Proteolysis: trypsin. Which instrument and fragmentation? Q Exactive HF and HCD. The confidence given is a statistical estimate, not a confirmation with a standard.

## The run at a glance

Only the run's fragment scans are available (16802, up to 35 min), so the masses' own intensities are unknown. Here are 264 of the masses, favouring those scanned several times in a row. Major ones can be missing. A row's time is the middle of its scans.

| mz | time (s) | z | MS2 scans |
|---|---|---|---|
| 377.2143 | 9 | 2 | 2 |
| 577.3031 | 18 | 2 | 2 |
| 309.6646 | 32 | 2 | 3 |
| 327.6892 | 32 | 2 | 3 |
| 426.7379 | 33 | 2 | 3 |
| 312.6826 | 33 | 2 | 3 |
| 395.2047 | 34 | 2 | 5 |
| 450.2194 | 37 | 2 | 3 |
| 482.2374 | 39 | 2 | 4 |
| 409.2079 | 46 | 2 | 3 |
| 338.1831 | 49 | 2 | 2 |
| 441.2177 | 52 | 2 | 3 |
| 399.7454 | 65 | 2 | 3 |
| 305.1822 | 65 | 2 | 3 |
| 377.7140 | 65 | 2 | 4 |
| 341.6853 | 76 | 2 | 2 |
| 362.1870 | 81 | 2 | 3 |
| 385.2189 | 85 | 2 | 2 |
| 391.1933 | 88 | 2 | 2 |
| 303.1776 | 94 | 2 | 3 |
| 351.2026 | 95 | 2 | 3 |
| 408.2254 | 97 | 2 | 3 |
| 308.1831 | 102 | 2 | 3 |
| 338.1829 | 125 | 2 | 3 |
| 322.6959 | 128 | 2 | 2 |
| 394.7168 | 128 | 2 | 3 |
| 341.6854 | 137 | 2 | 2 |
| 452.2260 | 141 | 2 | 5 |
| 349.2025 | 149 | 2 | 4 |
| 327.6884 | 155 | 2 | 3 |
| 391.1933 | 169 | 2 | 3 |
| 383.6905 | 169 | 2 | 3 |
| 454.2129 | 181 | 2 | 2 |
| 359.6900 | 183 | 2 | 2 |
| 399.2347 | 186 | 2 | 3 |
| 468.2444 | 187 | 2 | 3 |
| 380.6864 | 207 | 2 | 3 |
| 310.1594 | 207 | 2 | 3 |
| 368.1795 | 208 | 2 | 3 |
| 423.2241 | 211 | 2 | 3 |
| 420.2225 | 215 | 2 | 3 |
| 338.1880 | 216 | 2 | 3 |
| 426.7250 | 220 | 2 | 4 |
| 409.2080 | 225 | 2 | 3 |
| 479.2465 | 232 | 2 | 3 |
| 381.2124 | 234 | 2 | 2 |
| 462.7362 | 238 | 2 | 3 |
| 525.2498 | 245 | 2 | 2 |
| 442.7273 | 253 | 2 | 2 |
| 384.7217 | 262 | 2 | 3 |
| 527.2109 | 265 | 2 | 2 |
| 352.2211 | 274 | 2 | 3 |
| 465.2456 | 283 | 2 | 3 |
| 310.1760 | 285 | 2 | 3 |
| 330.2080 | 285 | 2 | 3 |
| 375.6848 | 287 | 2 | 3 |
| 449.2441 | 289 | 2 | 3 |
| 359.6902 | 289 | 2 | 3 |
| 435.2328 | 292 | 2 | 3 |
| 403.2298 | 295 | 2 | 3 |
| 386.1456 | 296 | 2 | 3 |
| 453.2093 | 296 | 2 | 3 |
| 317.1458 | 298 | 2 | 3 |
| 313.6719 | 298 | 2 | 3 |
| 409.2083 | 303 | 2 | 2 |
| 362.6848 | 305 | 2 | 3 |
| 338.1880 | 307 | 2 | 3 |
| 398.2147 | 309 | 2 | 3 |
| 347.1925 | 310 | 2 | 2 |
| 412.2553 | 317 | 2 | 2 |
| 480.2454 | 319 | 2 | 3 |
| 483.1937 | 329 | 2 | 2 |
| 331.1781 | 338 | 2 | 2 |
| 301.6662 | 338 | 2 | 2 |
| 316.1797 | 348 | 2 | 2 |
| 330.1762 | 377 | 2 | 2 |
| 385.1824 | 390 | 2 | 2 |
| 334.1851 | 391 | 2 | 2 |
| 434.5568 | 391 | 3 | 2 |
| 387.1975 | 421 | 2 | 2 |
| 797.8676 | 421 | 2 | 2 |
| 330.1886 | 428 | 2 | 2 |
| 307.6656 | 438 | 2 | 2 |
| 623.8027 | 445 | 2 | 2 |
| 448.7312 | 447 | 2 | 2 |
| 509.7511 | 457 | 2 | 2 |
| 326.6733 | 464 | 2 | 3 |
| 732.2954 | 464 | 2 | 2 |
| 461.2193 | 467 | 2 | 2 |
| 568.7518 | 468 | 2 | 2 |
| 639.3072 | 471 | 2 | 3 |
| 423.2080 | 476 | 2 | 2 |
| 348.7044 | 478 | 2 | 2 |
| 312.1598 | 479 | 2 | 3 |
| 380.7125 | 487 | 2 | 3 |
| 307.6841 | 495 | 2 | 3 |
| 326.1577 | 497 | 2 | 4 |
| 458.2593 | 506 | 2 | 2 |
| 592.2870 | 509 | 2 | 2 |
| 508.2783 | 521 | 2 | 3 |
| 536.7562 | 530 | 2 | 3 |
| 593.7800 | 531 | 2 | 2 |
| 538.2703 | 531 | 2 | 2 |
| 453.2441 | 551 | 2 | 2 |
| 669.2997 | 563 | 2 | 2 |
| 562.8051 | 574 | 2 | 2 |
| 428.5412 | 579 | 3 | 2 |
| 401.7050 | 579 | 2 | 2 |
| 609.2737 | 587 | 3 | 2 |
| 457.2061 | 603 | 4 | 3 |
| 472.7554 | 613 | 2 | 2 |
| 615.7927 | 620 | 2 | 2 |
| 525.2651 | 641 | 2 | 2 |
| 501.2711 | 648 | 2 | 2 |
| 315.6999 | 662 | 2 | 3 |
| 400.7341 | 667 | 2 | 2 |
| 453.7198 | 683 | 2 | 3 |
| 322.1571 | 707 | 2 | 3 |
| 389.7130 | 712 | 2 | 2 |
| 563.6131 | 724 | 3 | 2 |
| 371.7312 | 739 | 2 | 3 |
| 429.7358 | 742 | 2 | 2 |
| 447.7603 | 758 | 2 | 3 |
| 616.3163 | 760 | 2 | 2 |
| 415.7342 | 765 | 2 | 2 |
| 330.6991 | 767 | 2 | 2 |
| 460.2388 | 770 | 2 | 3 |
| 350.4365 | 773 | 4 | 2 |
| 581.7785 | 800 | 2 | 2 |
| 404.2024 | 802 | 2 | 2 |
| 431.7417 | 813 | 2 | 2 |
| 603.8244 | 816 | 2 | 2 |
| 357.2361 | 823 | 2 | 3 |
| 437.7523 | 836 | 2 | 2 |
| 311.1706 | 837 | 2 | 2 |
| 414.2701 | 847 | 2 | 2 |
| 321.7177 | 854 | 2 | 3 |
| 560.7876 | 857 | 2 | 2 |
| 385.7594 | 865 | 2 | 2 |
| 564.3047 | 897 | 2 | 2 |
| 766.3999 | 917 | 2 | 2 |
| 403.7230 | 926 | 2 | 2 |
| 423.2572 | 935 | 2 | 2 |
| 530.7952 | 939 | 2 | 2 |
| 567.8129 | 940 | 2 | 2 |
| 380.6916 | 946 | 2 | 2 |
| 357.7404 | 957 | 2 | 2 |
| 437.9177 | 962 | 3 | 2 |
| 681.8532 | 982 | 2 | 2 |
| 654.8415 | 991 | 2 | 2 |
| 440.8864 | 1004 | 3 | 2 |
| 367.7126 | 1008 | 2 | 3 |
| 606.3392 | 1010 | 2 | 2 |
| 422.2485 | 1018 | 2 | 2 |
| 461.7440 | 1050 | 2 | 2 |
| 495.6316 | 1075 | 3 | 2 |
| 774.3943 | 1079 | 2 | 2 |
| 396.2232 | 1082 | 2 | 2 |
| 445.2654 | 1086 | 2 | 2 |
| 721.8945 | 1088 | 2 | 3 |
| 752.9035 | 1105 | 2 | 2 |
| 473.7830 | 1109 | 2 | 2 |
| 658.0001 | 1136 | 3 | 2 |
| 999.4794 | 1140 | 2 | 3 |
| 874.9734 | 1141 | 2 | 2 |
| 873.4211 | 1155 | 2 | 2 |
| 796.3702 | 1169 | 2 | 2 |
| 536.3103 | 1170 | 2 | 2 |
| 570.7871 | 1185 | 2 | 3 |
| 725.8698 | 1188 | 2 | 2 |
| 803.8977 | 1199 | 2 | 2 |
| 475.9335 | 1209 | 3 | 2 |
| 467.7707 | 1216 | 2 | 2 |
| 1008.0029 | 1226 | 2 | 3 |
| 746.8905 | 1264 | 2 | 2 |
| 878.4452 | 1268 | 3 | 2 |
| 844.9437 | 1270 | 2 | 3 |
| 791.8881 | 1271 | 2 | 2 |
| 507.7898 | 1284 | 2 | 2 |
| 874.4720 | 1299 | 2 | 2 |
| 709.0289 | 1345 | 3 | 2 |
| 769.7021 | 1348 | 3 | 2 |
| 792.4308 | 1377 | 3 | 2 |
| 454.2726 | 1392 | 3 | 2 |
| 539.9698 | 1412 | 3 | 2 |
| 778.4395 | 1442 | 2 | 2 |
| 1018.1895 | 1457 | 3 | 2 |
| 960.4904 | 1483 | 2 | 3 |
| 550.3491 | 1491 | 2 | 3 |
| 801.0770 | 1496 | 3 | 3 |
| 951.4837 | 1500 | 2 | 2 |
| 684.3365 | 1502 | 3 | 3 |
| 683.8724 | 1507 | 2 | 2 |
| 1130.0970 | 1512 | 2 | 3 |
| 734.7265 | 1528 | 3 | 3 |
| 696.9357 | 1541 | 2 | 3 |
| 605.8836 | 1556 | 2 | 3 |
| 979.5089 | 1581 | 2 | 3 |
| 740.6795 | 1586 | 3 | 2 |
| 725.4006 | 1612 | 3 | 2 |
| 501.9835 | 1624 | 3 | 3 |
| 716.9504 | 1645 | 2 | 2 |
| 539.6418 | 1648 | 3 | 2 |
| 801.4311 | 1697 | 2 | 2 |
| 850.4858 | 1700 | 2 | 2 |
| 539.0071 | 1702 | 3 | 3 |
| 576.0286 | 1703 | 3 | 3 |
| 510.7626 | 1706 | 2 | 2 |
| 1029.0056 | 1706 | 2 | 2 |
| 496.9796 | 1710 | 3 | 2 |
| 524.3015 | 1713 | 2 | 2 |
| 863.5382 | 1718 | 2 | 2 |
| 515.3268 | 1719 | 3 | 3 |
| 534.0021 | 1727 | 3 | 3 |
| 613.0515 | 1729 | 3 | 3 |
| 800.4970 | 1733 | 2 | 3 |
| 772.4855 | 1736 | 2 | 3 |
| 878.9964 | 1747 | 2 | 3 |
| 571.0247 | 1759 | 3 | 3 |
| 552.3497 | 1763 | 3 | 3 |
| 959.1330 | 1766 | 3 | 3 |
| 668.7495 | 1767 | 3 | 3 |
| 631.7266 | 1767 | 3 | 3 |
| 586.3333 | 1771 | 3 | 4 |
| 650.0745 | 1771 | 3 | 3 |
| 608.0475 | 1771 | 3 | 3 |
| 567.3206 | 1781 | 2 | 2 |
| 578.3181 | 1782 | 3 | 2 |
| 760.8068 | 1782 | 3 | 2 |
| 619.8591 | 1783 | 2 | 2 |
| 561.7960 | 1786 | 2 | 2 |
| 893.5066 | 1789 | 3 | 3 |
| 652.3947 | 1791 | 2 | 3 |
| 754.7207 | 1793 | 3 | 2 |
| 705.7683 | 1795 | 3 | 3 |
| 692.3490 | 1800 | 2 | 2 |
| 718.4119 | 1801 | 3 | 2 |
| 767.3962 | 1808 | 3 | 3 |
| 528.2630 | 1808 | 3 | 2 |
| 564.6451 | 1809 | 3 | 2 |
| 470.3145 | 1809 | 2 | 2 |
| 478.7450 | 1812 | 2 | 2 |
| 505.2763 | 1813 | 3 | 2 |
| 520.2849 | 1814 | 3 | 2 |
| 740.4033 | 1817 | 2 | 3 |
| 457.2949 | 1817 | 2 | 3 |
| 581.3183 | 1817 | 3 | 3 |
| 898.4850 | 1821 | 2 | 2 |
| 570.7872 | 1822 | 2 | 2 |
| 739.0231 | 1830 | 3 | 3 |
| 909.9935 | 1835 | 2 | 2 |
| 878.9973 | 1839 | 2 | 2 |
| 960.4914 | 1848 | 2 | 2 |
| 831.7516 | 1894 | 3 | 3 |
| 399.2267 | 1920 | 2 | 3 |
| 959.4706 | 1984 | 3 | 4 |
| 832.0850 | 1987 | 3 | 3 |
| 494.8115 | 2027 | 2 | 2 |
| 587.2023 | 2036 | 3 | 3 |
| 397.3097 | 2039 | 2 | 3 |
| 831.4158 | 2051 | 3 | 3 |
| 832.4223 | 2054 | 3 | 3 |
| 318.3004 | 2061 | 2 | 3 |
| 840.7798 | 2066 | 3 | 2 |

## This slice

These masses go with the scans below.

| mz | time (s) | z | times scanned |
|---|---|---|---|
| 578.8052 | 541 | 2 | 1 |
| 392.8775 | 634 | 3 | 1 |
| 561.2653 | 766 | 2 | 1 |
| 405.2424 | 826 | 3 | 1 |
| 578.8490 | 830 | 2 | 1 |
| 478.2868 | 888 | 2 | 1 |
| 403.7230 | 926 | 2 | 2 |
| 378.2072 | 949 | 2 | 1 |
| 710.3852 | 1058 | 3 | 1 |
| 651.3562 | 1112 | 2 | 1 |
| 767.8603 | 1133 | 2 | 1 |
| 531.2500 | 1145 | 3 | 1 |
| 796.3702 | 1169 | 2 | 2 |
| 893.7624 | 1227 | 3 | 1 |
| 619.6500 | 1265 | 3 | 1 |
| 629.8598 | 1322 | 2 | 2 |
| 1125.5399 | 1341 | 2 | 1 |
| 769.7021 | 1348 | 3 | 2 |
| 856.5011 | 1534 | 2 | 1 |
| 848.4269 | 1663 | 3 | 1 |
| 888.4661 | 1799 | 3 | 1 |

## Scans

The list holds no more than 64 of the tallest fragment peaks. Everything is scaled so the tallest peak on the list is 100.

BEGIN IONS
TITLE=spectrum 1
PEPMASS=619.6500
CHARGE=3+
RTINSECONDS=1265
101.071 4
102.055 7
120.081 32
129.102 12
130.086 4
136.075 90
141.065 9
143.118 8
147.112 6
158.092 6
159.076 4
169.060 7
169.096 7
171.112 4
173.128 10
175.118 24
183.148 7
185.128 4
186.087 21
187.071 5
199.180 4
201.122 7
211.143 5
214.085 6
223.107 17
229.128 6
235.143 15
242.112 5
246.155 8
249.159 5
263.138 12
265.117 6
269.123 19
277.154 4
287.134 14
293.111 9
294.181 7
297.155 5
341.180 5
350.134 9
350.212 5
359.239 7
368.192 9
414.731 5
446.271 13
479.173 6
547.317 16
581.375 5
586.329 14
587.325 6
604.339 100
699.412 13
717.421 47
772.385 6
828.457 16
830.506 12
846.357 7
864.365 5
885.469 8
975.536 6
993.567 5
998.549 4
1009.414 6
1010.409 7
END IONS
Annotation: 604.339 = y6, 136.075 = Imm-Y, 717.421 = y7, 175.118 = y1, 186.087 = b2, 269.123 = b3-18, 547.317 = y5, 235.143 = int(VY-28), 287.134 = b3, 586.329 = y6-18, 446.271 = y4, 699.412 = y7-18, 263.138 = int(VY), 830.506 = y8, 173.128 = int(TV-28), 293.111 = int(YE), 350.134 = int(YEG), 368.192 = b4-18, 141.065 = int(GT-18), 143.118 = int(LG-28), 246.155 = y2, 102.055 = Imm-E, 1010.409 = b9-17, 169.060 = b2-17, 846.357 = b8-18, 359.239 = y3, 201.122 = int(TV), 265.117 = int(YE-28), 158.092 = a2, 1009.414 = b9-18, 229.128 = y2-17, 479.173 = int(YEGE), 249.159 = int(YL-28), 187.071 = int(EG), 993.567 = y9, 864.365 = b8, 350.212 = y7-18^2+, 159.076 = int(GT), 185.128 = int(IA), 277.154 = int(YL), 171.112 = int(LG)
Ranking:
1) ANTVYEGEYLLGTSIAR: 99%

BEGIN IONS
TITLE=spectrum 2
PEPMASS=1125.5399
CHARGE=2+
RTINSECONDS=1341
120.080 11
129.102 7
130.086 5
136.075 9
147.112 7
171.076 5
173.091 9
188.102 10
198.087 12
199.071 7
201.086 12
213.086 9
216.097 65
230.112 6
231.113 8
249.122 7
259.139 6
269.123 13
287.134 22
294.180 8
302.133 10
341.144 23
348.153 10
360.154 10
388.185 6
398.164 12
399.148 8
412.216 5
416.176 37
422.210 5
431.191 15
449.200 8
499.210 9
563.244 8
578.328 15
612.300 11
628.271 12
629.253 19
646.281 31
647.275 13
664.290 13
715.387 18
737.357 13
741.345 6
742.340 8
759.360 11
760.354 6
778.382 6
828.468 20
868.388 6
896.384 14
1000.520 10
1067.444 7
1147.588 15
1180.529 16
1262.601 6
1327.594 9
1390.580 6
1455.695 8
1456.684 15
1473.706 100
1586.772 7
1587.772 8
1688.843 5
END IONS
Annotation: 1473.706 = y13, 216.097 = b2, 416.176 = b4, 646.281 = b6-18, 287.134 = b3, 828.468 = y7, 715.387 = y6, 1456.684 = y13-17, 1147.588 = y10, 578.328 = y5, 737.357 = y13^2+, 269.123 = b3-18, 664.290 = b6, 398.164 = b4-18, 198.087 = b2-18, 201.086 = int(AE), 759.360 = b7-18, 120.080 = Imm-F, 302.133 = int(TAE), 1000.520 = y9, 188.102 = a2, 348.153 = int(AEF), 173.091 = int(TA), 294.180 = y2, 231.113 = int(FT-18), 399.148 = b4-17, 563.244 = b5, 449.200 = int(TAEF), 1455.695 = y13-18, 129.102 = y1-18, 147.112 = y1, 249.122 = int(FT), 199.071 = b2-17, 259.139 = a3, 760.354 = b7-17, 1262.601 = y11, 422.210 = int(LHGN), 130.086 = y1-17
Ranking:
1) NTAEFTIPNDFGDLHGNIFK: 99%

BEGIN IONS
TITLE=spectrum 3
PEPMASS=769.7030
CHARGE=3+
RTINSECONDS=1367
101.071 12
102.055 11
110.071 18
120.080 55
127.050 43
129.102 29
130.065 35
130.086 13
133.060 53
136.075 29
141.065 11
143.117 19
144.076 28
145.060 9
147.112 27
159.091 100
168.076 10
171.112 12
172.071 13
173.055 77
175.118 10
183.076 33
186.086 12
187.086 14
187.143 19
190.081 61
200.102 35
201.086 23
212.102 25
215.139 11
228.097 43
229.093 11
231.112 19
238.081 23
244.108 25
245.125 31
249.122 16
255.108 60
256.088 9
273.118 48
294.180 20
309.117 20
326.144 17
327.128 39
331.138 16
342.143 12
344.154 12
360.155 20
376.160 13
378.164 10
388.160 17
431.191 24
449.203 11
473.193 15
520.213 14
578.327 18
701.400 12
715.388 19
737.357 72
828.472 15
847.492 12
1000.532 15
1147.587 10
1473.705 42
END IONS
Against scan 2, the neutral mass is about 57.02 Da heavier. Recurring here: scan 2's y1, y2, y5, y6, y7, y10, y13 and y13^2+. Moved by the same mass: scan 2's b2 to 273.118, b3 to 344.154, b4 to 473.193.
Annotation: 737.357 = y13^2+, 255.108 = b2-18, 120.080 = Imm-F, 273.118 = b2, 1473.705 = y13, 327.128 = b3-17, 245.125 = a2, 129.102 = y1-18, 144.076 = a1, 147.112 = y1, 294.180 = y2, 360.155 = int(EFT-18), 715.388 = y6, 110.071 = Imm-H, 578.327 = y5, 326.144 = b3-18, 473.193 = b4, 828.472 = y7, 130.086 = y1-17, 172.071 = b1, 344.154 = b3, 102.055 = Imm-E, 449.203 = int(TAEF), 1147.587 = y10, 378.164 = int(EFT), 256.088 = b2-17
Ranking:
1) [+57.0215]-NTAEFTIPNDFGDLHGNIFK: 90%

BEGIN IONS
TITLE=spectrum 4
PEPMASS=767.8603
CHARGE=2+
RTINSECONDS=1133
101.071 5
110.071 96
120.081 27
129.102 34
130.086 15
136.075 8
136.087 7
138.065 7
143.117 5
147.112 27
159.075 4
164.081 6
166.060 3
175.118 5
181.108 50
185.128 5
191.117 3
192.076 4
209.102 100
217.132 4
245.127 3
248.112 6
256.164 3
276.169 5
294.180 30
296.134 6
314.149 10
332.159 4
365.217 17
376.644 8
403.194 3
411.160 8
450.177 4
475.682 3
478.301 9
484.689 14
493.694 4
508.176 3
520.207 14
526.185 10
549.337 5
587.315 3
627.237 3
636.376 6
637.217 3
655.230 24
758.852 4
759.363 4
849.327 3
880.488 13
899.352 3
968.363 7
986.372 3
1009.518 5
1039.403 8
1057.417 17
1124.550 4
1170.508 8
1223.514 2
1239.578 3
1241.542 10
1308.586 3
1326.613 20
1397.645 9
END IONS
Annotation: 209.102 = b2, 110.071 = Imm-H, 181.108 = a2, 129.102 = y1-18, 294.180 = y2, 120.081 = Imm-F, 147.112 = y1, 655.230 = b6, 1326.613 = y12, 1057.417 = b10, 365.217 = y3, 130.086 = y1-17, 484.689 = b9-18^2+, 520.207 = b10-18^2+, 880.488 = y8, 1241.542 = b12, 526.185 = b5, 314.149 = int(PFS-18), 1397.645 = y13, 478.301 = y4, 376.644 = b7^2+, 411.160 = b4, 1170.508 = b11, 1039.403 = b10-18, 968.363 = b9-18, 296.134 = b3, 636.376 = y6, 276.169 = y2-18, 549.337 = y5, 185.128 = int(AL), 1009.518 = y9, 450.177 = b8^2+, 758.852 = parent-18^2+, 217.132 = int(PF-28), 1124.550 = y10, 159.075 = int(AS), 493.694 = b9^2+, 332.159 = int(PFS), 403.194 = int(PFSA), 899.352 = b8, 1239.578 = y11, 637.217 = b6-18, 256.164 = int(ALA), 587.315 = int(PFSALA), 245.127 = int(PF), 986.372 = b9, 508.176 = b5-18, 627.237 = a6, 1223.514 = b12-18
Ranking:
1) HASDDEPFSALAFK: 99%

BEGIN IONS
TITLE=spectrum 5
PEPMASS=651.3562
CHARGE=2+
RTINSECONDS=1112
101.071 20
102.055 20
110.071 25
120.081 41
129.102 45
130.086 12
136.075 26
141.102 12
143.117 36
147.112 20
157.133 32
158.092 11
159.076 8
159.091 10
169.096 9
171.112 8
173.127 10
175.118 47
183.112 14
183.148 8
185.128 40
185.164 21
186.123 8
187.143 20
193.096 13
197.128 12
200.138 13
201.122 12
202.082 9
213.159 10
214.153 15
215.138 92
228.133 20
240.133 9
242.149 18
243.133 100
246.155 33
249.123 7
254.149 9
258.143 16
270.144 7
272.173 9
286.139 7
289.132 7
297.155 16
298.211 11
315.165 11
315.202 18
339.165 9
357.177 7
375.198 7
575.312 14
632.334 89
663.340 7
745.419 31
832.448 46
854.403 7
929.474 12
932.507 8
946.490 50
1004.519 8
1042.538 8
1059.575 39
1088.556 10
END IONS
Annotation: 243.133 = b2, 215.138 = a2, 632.334 = y6, 946.490 = y9, 175.118 = y1, 832.448 = y8, 1059.575 = y10, 143.117 = int(IG-28), 246.155 = y2, 745.419 = y7, 228.133 = int(LN), 102.055 = Imm-E, 297.155 = int(LNS-18), 258.143 = int(SIG), 183.112 = int(SI-18), 575.312 = y5, 200.138 = int(LN-28), 929.474 = y9-17, 201.122 = int(SI), 315.165 = int(LNS), 158.092 = y1-17, 173.127 = int(SI-28), 339.165 = int(ELN-18), 240.133 = int(SIG-18), 202.082 = int(NS), 171.112 = int(IG), 375.198 = y3, 357.177 = int(ELN)
Ranking:
1) LELNSIGSLEAR: 99%

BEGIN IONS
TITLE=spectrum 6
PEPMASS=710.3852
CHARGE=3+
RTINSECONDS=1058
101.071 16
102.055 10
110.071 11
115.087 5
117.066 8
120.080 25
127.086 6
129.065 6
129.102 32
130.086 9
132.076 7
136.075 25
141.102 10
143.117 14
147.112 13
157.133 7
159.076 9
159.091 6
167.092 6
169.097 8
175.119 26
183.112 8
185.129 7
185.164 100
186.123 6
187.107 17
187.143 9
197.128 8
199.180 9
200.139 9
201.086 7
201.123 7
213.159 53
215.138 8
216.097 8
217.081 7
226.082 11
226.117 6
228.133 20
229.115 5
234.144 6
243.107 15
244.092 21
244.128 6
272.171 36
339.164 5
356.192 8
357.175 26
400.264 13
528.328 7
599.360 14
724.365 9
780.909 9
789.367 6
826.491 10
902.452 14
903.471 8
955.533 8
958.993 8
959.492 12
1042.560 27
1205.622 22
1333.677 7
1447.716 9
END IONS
Annotation: 185.164 = a2, 213.159 = b2, 272.171 = y2, 1042.560 = y9, 357.175 = int(INE), 175.119 = y1, 136.075 = Imm-Y, 1205.622 = y10, 244.092 = int(NE), 228.133 = int(IN), 101.071 = Imm-Q, 243.107 = int(NQ), 902.452 = y15^2+, 599.360 = y5, 400.264 = y3, 959.492 = y16^2+ isotope, 226.082 = int(NE-18), 102.055 = Imm-E, 826.491 = y7, 200.139 = int(IN-28), 780.909 = y13^2+, 724.365 = y12^2+, 1447.716 = y12, 955.533 = y8, 958.993 = y16^2+, 356.192 = int(LNQ), 216.097 = int(NE-28), 157.133 = int(LA-28), 1333.677 = y11, 185.129 = int(LA), 217.081 = int(SE), 528.328 = y4, 339.164 = int(INE-18)
Ranking:
1) VIINELNQYSENLAQKPR: 99%

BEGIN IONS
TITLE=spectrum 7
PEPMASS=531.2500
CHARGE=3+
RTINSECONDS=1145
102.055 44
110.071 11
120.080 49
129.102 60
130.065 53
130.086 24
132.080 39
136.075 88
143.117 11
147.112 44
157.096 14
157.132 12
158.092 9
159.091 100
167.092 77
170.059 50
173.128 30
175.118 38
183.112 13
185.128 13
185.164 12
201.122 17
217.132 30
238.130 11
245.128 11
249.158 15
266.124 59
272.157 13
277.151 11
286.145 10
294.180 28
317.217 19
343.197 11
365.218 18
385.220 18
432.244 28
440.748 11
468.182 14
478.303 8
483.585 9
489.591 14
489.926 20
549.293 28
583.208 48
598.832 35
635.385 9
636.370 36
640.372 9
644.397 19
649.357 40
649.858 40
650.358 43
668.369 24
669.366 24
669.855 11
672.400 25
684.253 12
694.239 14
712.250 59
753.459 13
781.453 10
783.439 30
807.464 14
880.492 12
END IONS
Compared with scan 4, the neutral mass is about 57.02 Da heavier. The peaks in common include that scan's y1, y2, y3, y4, y6 and y8. Shifted by that mass: that scan's b2 to 266.124, b4 to 468.182, b5 to 583.208, b6 to 712.250.
Annotation: 167.092 = a1, 129.102 = y1-18, 712.250 = b6, 266.124 = b2, 120.080 = Imm-F, 583.208 = b5, 102.055 = Imm-E, 147.112 = y1, 636.370 = y6, 783.439 = y7, 294.180 = y2, 130.086 = y1-17, 365.218 = y3, 694.239 = b6-18, 468.182 = b4, 183.112 = y3^2+, 272.157 = int(SAL), 880.492 = y8, 684.253 = a6, 440.748 = y8^2+, 238.130 = a2, 277.151 = y2-17, 343.197 = int(SALA), 110.071 = Imm-H, 478.303 = y4
Ranking:
1) H[+57.0215]ASDDEPFSALAFK: 50%
2) [+57.0215]-HASDDEPFSALAFK: 20%
The peaks do not settle the modification site.

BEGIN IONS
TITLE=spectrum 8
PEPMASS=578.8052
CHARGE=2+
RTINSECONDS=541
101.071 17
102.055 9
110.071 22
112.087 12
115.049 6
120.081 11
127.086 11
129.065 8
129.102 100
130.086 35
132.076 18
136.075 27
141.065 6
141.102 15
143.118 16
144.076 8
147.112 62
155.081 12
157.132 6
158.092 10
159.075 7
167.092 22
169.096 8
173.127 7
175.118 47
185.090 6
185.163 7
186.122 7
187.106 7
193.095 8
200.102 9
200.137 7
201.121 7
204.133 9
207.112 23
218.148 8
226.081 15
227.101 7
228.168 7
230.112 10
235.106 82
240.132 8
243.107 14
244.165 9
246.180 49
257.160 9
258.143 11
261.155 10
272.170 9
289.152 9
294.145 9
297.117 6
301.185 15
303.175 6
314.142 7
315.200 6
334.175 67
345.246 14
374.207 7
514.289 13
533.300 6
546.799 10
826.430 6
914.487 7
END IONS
Annotation: 129.102 = y1-18, 147.112 = y1, 130.086 = y1-17, 101.071 = Imm-Q, 226.081 = b2-17, 243.107 = b2, 257.160 = y5-17^2+, 218.148 = y2, 314.142 = b3, 200.137 = y2-18, 201.121 = y2-17, 914.487 = y9, 826.430 = y8-17, 297.117 = b3-17
Ranking:
1) NQAQANLQAAK: 70%

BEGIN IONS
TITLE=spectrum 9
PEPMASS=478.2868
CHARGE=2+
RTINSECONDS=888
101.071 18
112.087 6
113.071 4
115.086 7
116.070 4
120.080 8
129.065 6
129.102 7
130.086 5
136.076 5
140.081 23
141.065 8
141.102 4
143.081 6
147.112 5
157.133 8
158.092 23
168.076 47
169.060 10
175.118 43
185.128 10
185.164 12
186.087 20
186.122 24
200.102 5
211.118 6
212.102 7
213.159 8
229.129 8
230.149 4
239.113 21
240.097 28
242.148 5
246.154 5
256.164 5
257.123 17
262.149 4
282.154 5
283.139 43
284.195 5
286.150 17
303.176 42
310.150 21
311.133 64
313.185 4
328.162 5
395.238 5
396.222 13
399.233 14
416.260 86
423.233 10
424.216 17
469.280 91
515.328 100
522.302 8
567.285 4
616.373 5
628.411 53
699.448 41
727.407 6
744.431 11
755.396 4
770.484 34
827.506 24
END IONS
Annotation: 515.328 = y5, 469.280 = parent-18^2+, 416.260 = y4, 311.133 = b4-17, 628.411 = y6, 168.076 = b2-18, 175.118 = y1, 303.176 = y3, 699.448 = y7, 770.484 = y8, 240.097 = b3-17, 827.506 = y9, 158.092 = a2, 310.150 = b4-18, 239.113 = b3-18, 186.087 = b2, 101.071 = a1, 424.216 = b5-17, 286.150 = y3-17, 257.123 = b3, 399.233 = y4-17, 185.164 = int(LV-28), 423.233 = b5-18, 169.060 = b2-17, 185.128 = int(AL), 229.129 = a3, 522.302 = b6-18, 213.159 = int(LV), 157.133 = int(AL-28), 115.086 = int(AA-28), 143.081 = int(AA), 112.087 = Imm-R-17, 129.065 = int(GA), 242.148 = int(LGA), 246.154 = y2, 256.164 = int(AAL), 328.162 = b4, 200.102 = int(GAA), 284.195 = int(ALV), 313.185 = int(GAAL)
Ranking:
1) QGAALVLGAR: 99%

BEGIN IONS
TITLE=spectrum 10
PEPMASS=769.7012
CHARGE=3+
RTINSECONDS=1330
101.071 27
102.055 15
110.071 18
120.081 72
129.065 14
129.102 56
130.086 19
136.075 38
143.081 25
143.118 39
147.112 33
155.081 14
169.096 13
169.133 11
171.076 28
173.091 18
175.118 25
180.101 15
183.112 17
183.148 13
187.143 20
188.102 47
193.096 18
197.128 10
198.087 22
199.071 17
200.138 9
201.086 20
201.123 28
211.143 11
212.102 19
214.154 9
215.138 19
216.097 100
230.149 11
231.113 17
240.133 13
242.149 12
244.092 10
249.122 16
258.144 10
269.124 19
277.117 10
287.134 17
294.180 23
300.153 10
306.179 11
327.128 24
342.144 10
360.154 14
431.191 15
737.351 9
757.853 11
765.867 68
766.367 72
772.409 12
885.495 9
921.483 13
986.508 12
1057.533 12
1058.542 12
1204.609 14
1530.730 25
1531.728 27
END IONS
Annotation: 216.097 = b2, 120.081 = Imm-F, 766.367 = y13^2+ isotope, 765.867 = y13^2+, 129.102 = y1-18, 188.102 = a2, 147.112 = y1, 1531.728 = y13 isotope, 1530.730 = y13, 327.128 = int(PND), 294.180 = y2, 198.087 = b2-18, 130.086 = y1-17, 269.124 = b3-18, 110.071 = Imm-H, 199.071 = b2-17, 287.134 = b3, 102.055 = Imm-E, 1204.609 = y10, 1058.542 = y9 isotope, 1057.533 = y9, 772.409 = y6, 885.495 = y7
Ranking:
1) NTAEFTIPNDFGDLH[+57.0215]GNIFK: 35%

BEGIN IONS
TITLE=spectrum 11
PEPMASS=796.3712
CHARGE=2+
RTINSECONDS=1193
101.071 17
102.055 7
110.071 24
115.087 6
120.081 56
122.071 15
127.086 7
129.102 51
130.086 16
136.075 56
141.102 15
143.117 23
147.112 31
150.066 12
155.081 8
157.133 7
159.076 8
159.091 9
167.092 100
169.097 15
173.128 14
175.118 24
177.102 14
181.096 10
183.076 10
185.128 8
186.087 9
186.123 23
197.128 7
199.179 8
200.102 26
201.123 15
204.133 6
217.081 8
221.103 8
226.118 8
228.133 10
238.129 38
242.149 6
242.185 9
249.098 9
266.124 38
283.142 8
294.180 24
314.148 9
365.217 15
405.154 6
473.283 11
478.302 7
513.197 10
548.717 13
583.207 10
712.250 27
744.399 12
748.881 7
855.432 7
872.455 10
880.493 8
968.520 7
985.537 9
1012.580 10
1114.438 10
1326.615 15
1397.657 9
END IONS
Compared with scan 4, this peptide measures about 57.02 Da heavier. Shared peaks include that scan's y1, y2, y3, y4, y8, y12 and y13. Shifted by that mass, divided by the ion's charge: that scan's b2 to 266.124, b5 to 583.207, b6 to 712.250, b7^2+ to 405.154, b10 to 1114.438.
Annotation: 167.092 = a1, 120.081 = Imm-F, 129.102 = y1-18, 266.124 = b2, 238.129 = a2, 147.112 = y1, 712.250 = b6, 110.071 = Imm-H, 294.180 = y2, 130.086 = y1-17, 1326.615 = y12, 365.217 = y3, 548.717 = b10-18^2+, 583.207 = b5, 1114.438 = b10, 513.197 = b9-18^2+, 1397.657 = y13, 185.128 = int(AL), 880.493 = y8, 159.076 = int(AS), 157.133 = int(AL-28), 102.055 = Imm-E, 478.302 = y4, 405.154 = b7^2+
Ranking:
1) H[+57.0215]ASDDEPFSALAFK: 75%
2) [+57.0215]-HASDDEPFSALAFK: 10%
The peaks do not settle the modification site.

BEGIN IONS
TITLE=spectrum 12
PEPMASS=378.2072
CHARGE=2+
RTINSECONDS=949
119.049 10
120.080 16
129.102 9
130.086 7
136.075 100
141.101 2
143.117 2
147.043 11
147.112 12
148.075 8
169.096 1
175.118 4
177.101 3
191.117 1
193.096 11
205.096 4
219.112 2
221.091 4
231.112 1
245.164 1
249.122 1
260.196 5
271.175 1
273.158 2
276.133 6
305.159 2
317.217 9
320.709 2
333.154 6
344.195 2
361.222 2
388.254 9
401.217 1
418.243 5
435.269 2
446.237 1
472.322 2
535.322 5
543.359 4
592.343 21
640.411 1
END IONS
Annotation: 136.075 = Imm-Y, 592.343 = y6, 120.080 = Imm-F, 147.112 = y1, 193.096 = a2, 317.217 = y3, 388.254 = y4, 129.102 = y1-18, 130.086 = y1-17, 276.133 = int(GFA), 333.154 = int(GFAG), 535.322 = y5, 260.196 = y2, 221.091 = b2, 205.096 = int(GF), 177.101 = int(GF-28), 219.112 = int(FA), 191.117 = int(FA-28)
Ranking:
1) YGFAGLK: 99%

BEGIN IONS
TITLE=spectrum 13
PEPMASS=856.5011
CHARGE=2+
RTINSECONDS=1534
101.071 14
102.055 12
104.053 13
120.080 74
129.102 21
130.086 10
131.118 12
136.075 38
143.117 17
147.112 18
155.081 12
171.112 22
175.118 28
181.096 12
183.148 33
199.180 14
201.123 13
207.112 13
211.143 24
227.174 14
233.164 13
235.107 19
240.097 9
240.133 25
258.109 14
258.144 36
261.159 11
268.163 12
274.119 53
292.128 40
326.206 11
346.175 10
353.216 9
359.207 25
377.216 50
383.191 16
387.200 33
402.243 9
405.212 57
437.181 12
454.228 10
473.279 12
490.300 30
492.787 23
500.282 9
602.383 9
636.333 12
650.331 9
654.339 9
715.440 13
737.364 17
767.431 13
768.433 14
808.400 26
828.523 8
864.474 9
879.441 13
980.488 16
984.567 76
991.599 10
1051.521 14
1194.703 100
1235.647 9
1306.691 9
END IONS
Annotation: 1194.703 = y12, 984.567 = y10, 120.080 = Imm-F, 405.212 = b4, 274.119 = int(GSF-18), 377.216 = a4, 292.128 = int(GSF), 258.144 = b3, 387.200 = b4-18, 240.133 = b3-18, 492.787 = y10^2+, 171.112 = b2, 129.102 = y1-18, 147.112 = y1, 143.117 = a2, 383.191 = int(PGID), 201.123 = y2-17, 268.163 = int(IPG), 130.086 = y1-17, 454.228 = int(PGIDA), 500.282 = b5-18, 602.383 = y6
Ranking:
1) IGSFIPIPGIDATVLAK: 90%

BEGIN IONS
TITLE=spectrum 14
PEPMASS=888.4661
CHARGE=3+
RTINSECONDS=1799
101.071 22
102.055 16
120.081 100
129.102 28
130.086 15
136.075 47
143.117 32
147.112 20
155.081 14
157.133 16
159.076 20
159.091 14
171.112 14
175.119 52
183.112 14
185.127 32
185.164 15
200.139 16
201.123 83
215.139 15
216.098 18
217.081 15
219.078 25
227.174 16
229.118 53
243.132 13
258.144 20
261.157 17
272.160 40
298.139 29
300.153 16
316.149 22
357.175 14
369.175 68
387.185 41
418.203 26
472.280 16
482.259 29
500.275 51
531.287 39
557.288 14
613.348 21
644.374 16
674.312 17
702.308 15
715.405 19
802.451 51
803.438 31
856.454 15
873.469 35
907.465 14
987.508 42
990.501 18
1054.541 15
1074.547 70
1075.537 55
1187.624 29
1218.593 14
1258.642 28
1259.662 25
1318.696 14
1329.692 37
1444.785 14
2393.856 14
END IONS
Annotation: 120.081 = Imm-F, 201.123 = a2, 1074.547 = y10, 369.175 = b4-18, 229.118 = b2, 175.119 = y1, 802.451 = y7, 500.275 = b5, 987.508 = y9, 387.185 = b4, 272.160 = int(LSA), 531.287 = y4, 1329.692 = y13, 873.469 = y8, 143.117 = int(LG-28), 185.127 = int(AL), 298.139 = b3-18, 482.259 = b5-18, 1187.624 = y11, 418.203 = y3, 316.149 = b3, 613.348 = b6, 159.076 = int(SA), 715.405 = y6, 216.098 = int(TN), 261.157 = int(FI), 157.133 = int(AL-28), 227.174 = int(LL), 644.374 = y5, 102.055 = Imm-E, 856.454 = b9, 1218.593 = b12, 357.175 = int(LNE), 171.112 = int(LG)
Ranking:
1) DLSALLGGETNFIAALSNASALLNER isolated at M+3: 50%
2) DLSALLGGETNFIAALSNASALINER isolated at M+3: 50%
Mass alone cannot separate the I and L versions.

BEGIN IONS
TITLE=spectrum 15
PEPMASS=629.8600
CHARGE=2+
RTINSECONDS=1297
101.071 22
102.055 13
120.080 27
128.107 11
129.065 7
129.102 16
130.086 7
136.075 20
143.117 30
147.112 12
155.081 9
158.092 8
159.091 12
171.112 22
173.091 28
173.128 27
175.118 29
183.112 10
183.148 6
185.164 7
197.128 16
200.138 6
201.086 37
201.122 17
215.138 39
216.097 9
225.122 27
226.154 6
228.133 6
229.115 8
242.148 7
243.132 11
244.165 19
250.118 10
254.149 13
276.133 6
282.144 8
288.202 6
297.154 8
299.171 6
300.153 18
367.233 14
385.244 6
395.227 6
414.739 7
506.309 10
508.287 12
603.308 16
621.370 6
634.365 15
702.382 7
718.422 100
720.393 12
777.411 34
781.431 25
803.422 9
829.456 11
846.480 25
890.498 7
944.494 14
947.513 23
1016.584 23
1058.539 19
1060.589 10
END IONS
Annotation: 718.422 = y6, 215.138 = a2, 175.118 = y1, 225.122 = b2-18, 846.480 = y7, 1016.584 = y9, 101.071 = Imm-Q, 136.075 = Imm-Y, 300.153 = b3, 102.055 = a1, 508.287 = y4, 243.132 = b2, 829.456 = y7-17, 282.144 = b3-18, 158.092 = y1-17, 621.370 = y5, 299.171 = int(GLQ), 395.227 = b4-18, 288.202 = y2
Ranking:
1) ELGLQPLGYLR: 99%

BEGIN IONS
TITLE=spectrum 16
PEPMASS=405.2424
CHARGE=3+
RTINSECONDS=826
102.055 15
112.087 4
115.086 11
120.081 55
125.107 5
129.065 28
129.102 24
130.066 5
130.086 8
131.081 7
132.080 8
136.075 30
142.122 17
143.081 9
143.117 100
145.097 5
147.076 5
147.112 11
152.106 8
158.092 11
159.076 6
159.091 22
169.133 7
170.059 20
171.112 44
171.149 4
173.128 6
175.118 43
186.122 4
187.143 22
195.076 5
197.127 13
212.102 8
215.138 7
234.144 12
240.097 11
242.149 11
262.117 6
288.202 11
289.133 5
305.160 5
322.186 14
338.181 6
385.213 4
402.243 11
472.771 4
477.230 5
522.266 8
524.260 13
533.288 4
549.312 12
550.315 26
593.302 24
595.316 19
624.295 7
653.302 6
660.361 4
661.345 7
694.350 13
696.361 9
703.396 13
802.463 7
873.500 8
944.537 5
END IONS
Annotation: 143.117 = a2, 171.112 = b2, 129.102 = y1-18, 102.055 = Imm-E, 703.396 = y5, 147.112 = y1, 242.149 = int(VAA), 130.086 = y1-17, 873.500 = y7, 802.463 = y6, 944.537 = y8, 472.771 = y8^2+
Ranking:
1) AVVAAVE[+57.0215]ELKK: 30%
2) AVVAAVEE[+57.0215]LKK: 30%
3) AVVAAVEELK[+57.0215]K: 15%
The peaks do not settle the modification site.

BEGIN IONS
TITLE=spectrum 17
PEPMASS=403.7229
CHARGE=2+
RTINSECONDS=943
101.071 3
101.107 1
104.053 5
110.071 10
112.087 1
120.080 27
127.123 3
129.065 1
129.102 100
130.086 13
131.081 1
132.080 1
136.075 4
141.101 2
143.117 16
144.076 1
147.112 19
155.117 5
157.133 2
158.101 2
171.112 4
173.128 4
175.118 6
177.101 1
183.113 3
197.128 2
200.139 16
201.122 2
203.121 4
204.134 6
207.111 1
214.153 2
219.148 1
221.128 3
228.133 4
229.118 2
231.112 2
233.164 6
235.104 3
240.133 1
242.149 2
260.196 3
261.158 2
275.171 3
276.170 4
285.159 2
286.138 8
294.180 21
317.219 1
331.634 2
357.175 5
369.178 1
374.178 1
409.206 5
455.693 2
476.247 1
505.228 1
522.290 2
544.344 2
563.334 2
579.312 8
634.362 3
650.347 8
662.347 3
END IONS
Annotation: 129.102 = a1, 120.080 = Imm-F, 294.180 = y2, 147.112 = y1, 200.139 = a2, 143.117 = int(GL-28), 130.086 = y1-17, 286.138 = int(GLD), 650.347 = y6, 579.312 = y5, 409.206 = y3, 357.175 = int(AGLD), 171.112 = int(GL), 276.170 = y2-18, 228.133 = b2, 101.071 = int(AG-28), 242.149 = int(AGL), 201.122 = int(LD-28), 229.118 = int(LD), 522.290 = y4, 101.107 = Imm-K, 129.065 = int(AG)
Ranking:
1) [+57.0215]-VAGLDFK: 90%

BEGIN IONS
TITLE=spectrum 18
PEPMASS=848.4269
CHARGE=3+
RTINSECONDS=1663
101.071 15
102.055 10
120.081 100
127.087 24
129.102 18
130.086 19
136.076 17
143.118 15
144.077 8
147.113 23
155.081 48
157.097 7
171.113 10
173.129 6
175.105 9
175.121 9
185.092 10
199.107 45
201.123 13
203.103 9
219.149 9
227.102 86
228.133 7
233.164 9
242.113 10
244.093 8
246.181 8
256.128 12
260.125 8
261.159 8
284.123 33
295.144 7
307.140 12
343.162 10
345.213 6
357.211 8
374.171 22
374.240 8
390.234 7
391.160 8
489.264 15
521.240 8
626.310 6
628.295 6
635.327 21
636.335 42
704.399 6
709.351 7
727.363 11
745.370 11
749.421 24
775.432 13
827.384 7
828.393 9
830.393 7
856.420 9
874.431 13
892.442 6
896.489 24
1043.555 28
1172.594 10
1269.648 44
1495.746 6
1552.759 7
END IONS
Annotation: 120.081 = Imm-F, 227.102 = int(PE), 155.081 = int(GP), 199.107 = int(PE-28), 1269.648 = y10, 636.335 = y5, 284.123 = int(GPE), 1043.555 = y8, 896.489 = y7, 749.421 = y6, 127.087 = int(GP-28), 147.113 = y1, 374.171 = int(PEF), 635.327 = y10^2+, 130.086 = y1-17, 129.102 = y1-18, 143.118 = int(GI-28), 489.264 = y4, 101.071 = Imm-Q, 201.123 = int(TV), 874.431 = b9-18, 727.363 = b8-18, 745.370 = b8, 102.055 = Imm-E, 242.113 = b3-18, 1172.594 = y9, 185.092 = b2-18, 343.162 = int(DQV), 171.113 = int(GI), 233.164 = int(FI-28), 175.105 = a2, 203.103 = b2, 374.240 = y3, 261.159 = int(FI), 521.240 = int(PEFF), 260.125 = b3, 391.160 = int(FDQ), 244.093 = int(DQ), 357.211 = y3-17, 246.181 = y2, 228.133 = int(QV), 157.097 = int(VG), 1552.759 = y13, 295.144 = int(FF), 892.442 = b9, 1495.746 = y12, 173.129 = int(TV-28), 628.295 = b7-18
Ranking:
1) TTGIGDTVFVGPEPEFFIFDQVK: 99%

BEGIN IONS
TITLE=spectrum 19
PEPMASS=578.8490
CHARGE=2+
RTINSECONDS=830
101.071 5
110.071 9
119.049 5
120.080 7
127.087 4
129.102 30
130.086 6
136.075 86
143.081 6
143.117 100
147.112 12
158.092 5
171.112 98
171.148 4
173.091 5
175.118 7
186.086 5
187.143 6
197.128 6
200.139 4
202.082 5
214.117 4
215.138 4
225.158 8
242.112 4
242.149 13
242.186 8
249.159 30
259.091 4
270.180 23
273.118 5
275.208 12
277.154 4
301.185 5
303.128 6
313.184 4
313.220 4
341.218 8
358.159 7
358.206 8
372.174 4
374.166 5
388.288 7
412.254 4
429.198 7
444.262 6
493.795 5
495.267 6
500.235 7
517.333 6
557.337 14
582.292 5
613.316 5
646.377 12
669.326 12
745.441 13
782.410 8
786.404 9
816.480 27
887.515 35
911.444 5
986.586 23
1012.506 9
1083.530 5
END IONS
Annotation: 143.117 = a2, 171.112 = b2, 887.515 = y8, 129.102 = y1-18, 816.480 = y7, 986.586 = y9, 270.180 = b3, 745.441 = y6, 242.149 = int(VAA), 275.208 = y2, 147.112 = y1, 646.377 = y5, 341.218 = b4, 242.186 = a3, 388.288 = y3, 429.198 = int(AVEE), 358.159 = int(VEE), 130.086 = y1-17, 517.333 = y4, 143.081 = int(AA), 444.262 = y8^2+, 493.795 = y9^2+, 259.091 = int(EE), 372.174 = int(EEL), 412.254 = b5, 313.220 = a4
Ranking:
1) AVVAAVEELKK: 99%

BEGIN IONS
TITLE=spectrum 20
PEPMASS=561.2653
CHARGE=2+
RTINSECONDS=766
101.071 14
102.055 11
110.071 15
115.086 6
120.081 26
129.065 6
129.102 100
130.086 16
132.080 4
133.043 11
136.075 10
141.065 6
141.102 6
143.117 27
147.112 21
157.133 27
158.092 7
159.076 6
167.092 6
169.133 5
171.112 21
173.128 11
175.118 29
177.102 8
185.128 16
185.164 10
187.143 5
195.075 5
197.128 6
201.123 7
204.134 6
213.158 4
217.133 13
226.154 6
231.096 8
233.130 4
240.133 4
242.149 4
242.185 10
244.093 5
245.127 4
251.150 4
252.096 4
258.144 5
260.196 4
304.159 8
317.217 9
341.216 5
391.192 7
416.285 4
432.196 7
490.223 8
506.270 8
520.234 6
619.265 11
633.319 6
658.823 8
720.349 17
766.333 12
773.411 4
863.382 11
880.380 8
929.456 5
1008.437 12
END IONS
Annotation: 175.118 = y1, 143.117 = a2, 171.112 = b2, 720.349 = y6, 1008.437 = y9, 102.055 = Imm-E, 133.043 = Imm-C(cam), 880.380 = y7, 304.159 = y2, 158.092 = y1-17, 391.192 = y3, 520.234 = y4, 242.149 = b3
Ranking:
1) LGAC[+57.0215]TVESER: 55%
2) LGAC[+57.0215]SLESER: 35%
More than one sequence is compatible with the scan.

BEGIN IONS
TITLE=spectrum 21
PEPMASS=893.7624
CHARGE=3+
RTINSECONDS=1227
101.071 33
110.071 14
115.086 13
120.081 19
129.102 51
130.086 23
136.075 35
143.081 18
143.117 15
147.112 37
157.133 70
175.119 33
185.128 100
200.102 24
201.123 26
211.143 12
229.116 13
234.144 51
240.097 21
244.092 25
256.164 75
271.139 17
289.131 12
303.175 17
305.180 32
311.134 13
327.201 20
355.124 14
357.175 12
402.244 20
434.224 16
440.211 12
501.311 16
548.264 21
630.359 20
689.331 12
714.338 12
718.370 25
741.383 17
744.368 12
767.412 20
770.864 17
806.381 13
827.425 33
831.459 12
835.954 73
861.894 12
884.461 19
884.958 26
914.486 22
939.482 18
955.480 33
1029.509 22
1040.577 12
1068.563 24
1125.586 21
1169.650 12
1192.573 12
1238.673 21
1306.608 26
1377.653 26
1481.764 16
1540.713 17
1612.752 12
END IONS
Annotation: 185.128 = b2, 256.164 = b3, 157.133 = a2, 136.075 = Imm-Y, 175.119 = y1, 101.071 = Imm-Q, 1306.608 = y10, 1377.653 = y11, 201.123 = int(DI-28), 244.092 = int(QD), 200.102 = int(AQ), 914.486 = y7, 1029.509 = y8, 767.412 = y6, 630.359 = y5, 327.201 = b4, 402.244 = y3, 120.081 = Imm-F, 143.081 = int(AA), 271.139 = int(AAQ), 303.175 = y2, 1540.713 = y12, 770.864 = y12^2+, 501.311 = y4, 110.071 = Imm-H, 806.381 = y13^2+, 229.116 = int(DI), 115.086 = int(AA-28), 861.894 = y14-17^2+, 1192.573 = y9, 357.175 = int(QDI), 689.331 = y11^2+
Ranking:
1) ALAAQQDIEQAYANYDFHEVVQR: 99%

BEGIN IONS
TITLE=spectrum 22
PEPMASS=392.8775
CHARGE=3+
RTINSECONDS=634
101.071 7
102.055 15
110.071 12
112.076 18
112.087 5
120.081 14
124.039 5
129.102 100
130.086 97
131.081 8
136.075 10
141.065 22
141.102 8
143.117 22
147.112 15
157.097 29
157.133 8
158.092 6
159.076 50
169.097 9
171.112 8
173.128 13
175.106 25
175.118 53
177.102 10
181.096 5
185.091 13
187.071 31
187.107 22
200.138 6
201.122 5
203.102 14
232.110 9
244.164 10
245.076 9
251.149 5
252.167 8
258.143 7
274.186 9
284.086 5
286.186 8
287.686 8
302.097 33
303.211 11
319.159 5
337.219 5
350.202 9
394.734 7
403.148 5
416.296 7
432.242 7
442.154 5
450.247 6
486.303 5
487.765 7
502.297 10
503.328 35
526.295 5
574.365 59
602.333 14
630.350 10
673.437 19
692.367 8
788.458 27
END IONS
Annotation: 574.365 = y5, 175.118 = y1, 503.328 = y4, 302.097 = int(GED), 788.458 = y7, 175.106 = a2, 673.437 = y6, 102.055 = Imm-E, 203.102 = b2, 185.091 = b2-18, 303.211 = y2, 286.186 = y2-17, 252.167 = y4^2+, 287.686 = y5^2+, 394.734 = y7^2+, 416.296 = y3, 258.143 = int(VAS), 487.765 = y9^2+, 158.092 = y1-17, 450.247 = y8-18^2+, 200.138 = y3-17^2+, 337.219 = y6^2+, 486.303 = y4-17, 112.087 = Imm-R-17, 284.086 = int(GED-18), 403.148 = int(TGED)
Ranking:
1) TTGEDVASLKR: 99%

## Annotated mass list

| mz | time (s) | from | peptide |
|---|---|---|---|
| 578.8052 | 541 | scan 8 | NQAQANLQAAK (uncertain) |
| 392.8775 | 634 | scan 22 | TTGEDVASLKR |
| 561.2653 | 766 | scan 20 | LGAC[+57.0215]TVESER (uncertain) |
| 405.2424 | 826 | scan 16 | AVVAAVE[+57.0215]ELKK (only a guess) |
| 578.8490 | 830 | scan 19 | AVVAAVEELKK |
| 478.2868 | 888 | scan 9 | QGAALVLGAR |
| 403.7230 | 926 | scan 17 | [+57.0215]-VAGLDFK |
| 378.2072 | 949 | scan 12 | YGFAGLK |
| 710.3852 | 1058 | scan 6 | VIINELNQYSENLAQKPR |
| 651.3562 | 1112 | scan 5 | LELNSIGSLEAR |
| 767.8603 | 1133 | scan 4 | HASDDEPFSALAFK |
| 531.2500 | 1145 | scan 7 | H[+57.0215]ASDDEPFSALAFK (uncertain) |
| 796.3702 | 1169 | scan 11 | H[+57.0215]ASDDEPFSALAFK (site uncertain) |
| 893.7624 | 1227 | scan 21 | ALAAQQDIEQAYANYDFHEVVQR |
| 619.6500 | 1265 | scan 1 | ANTVYEGEYLLGTSIAR |
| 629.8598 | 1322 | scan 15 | ELGLQPLGYLR |
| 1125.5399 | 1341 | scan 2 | NTAEFTIPNDFGDLHGNIFK |
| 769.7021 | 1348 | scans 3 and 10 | [+57.0215]-NTAEFTIPNDFGDLHGNIFK |
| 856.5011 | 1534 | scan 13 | IGSFIPIPGIDATVLAK |
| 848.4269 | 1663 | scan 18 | TTGIGDTVFVGPEPEFFIFDQVK |
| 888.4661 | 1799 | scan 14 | DLSALLGGETNFIAALSNASALLNER isolated at M+3 (I or L uncertain) |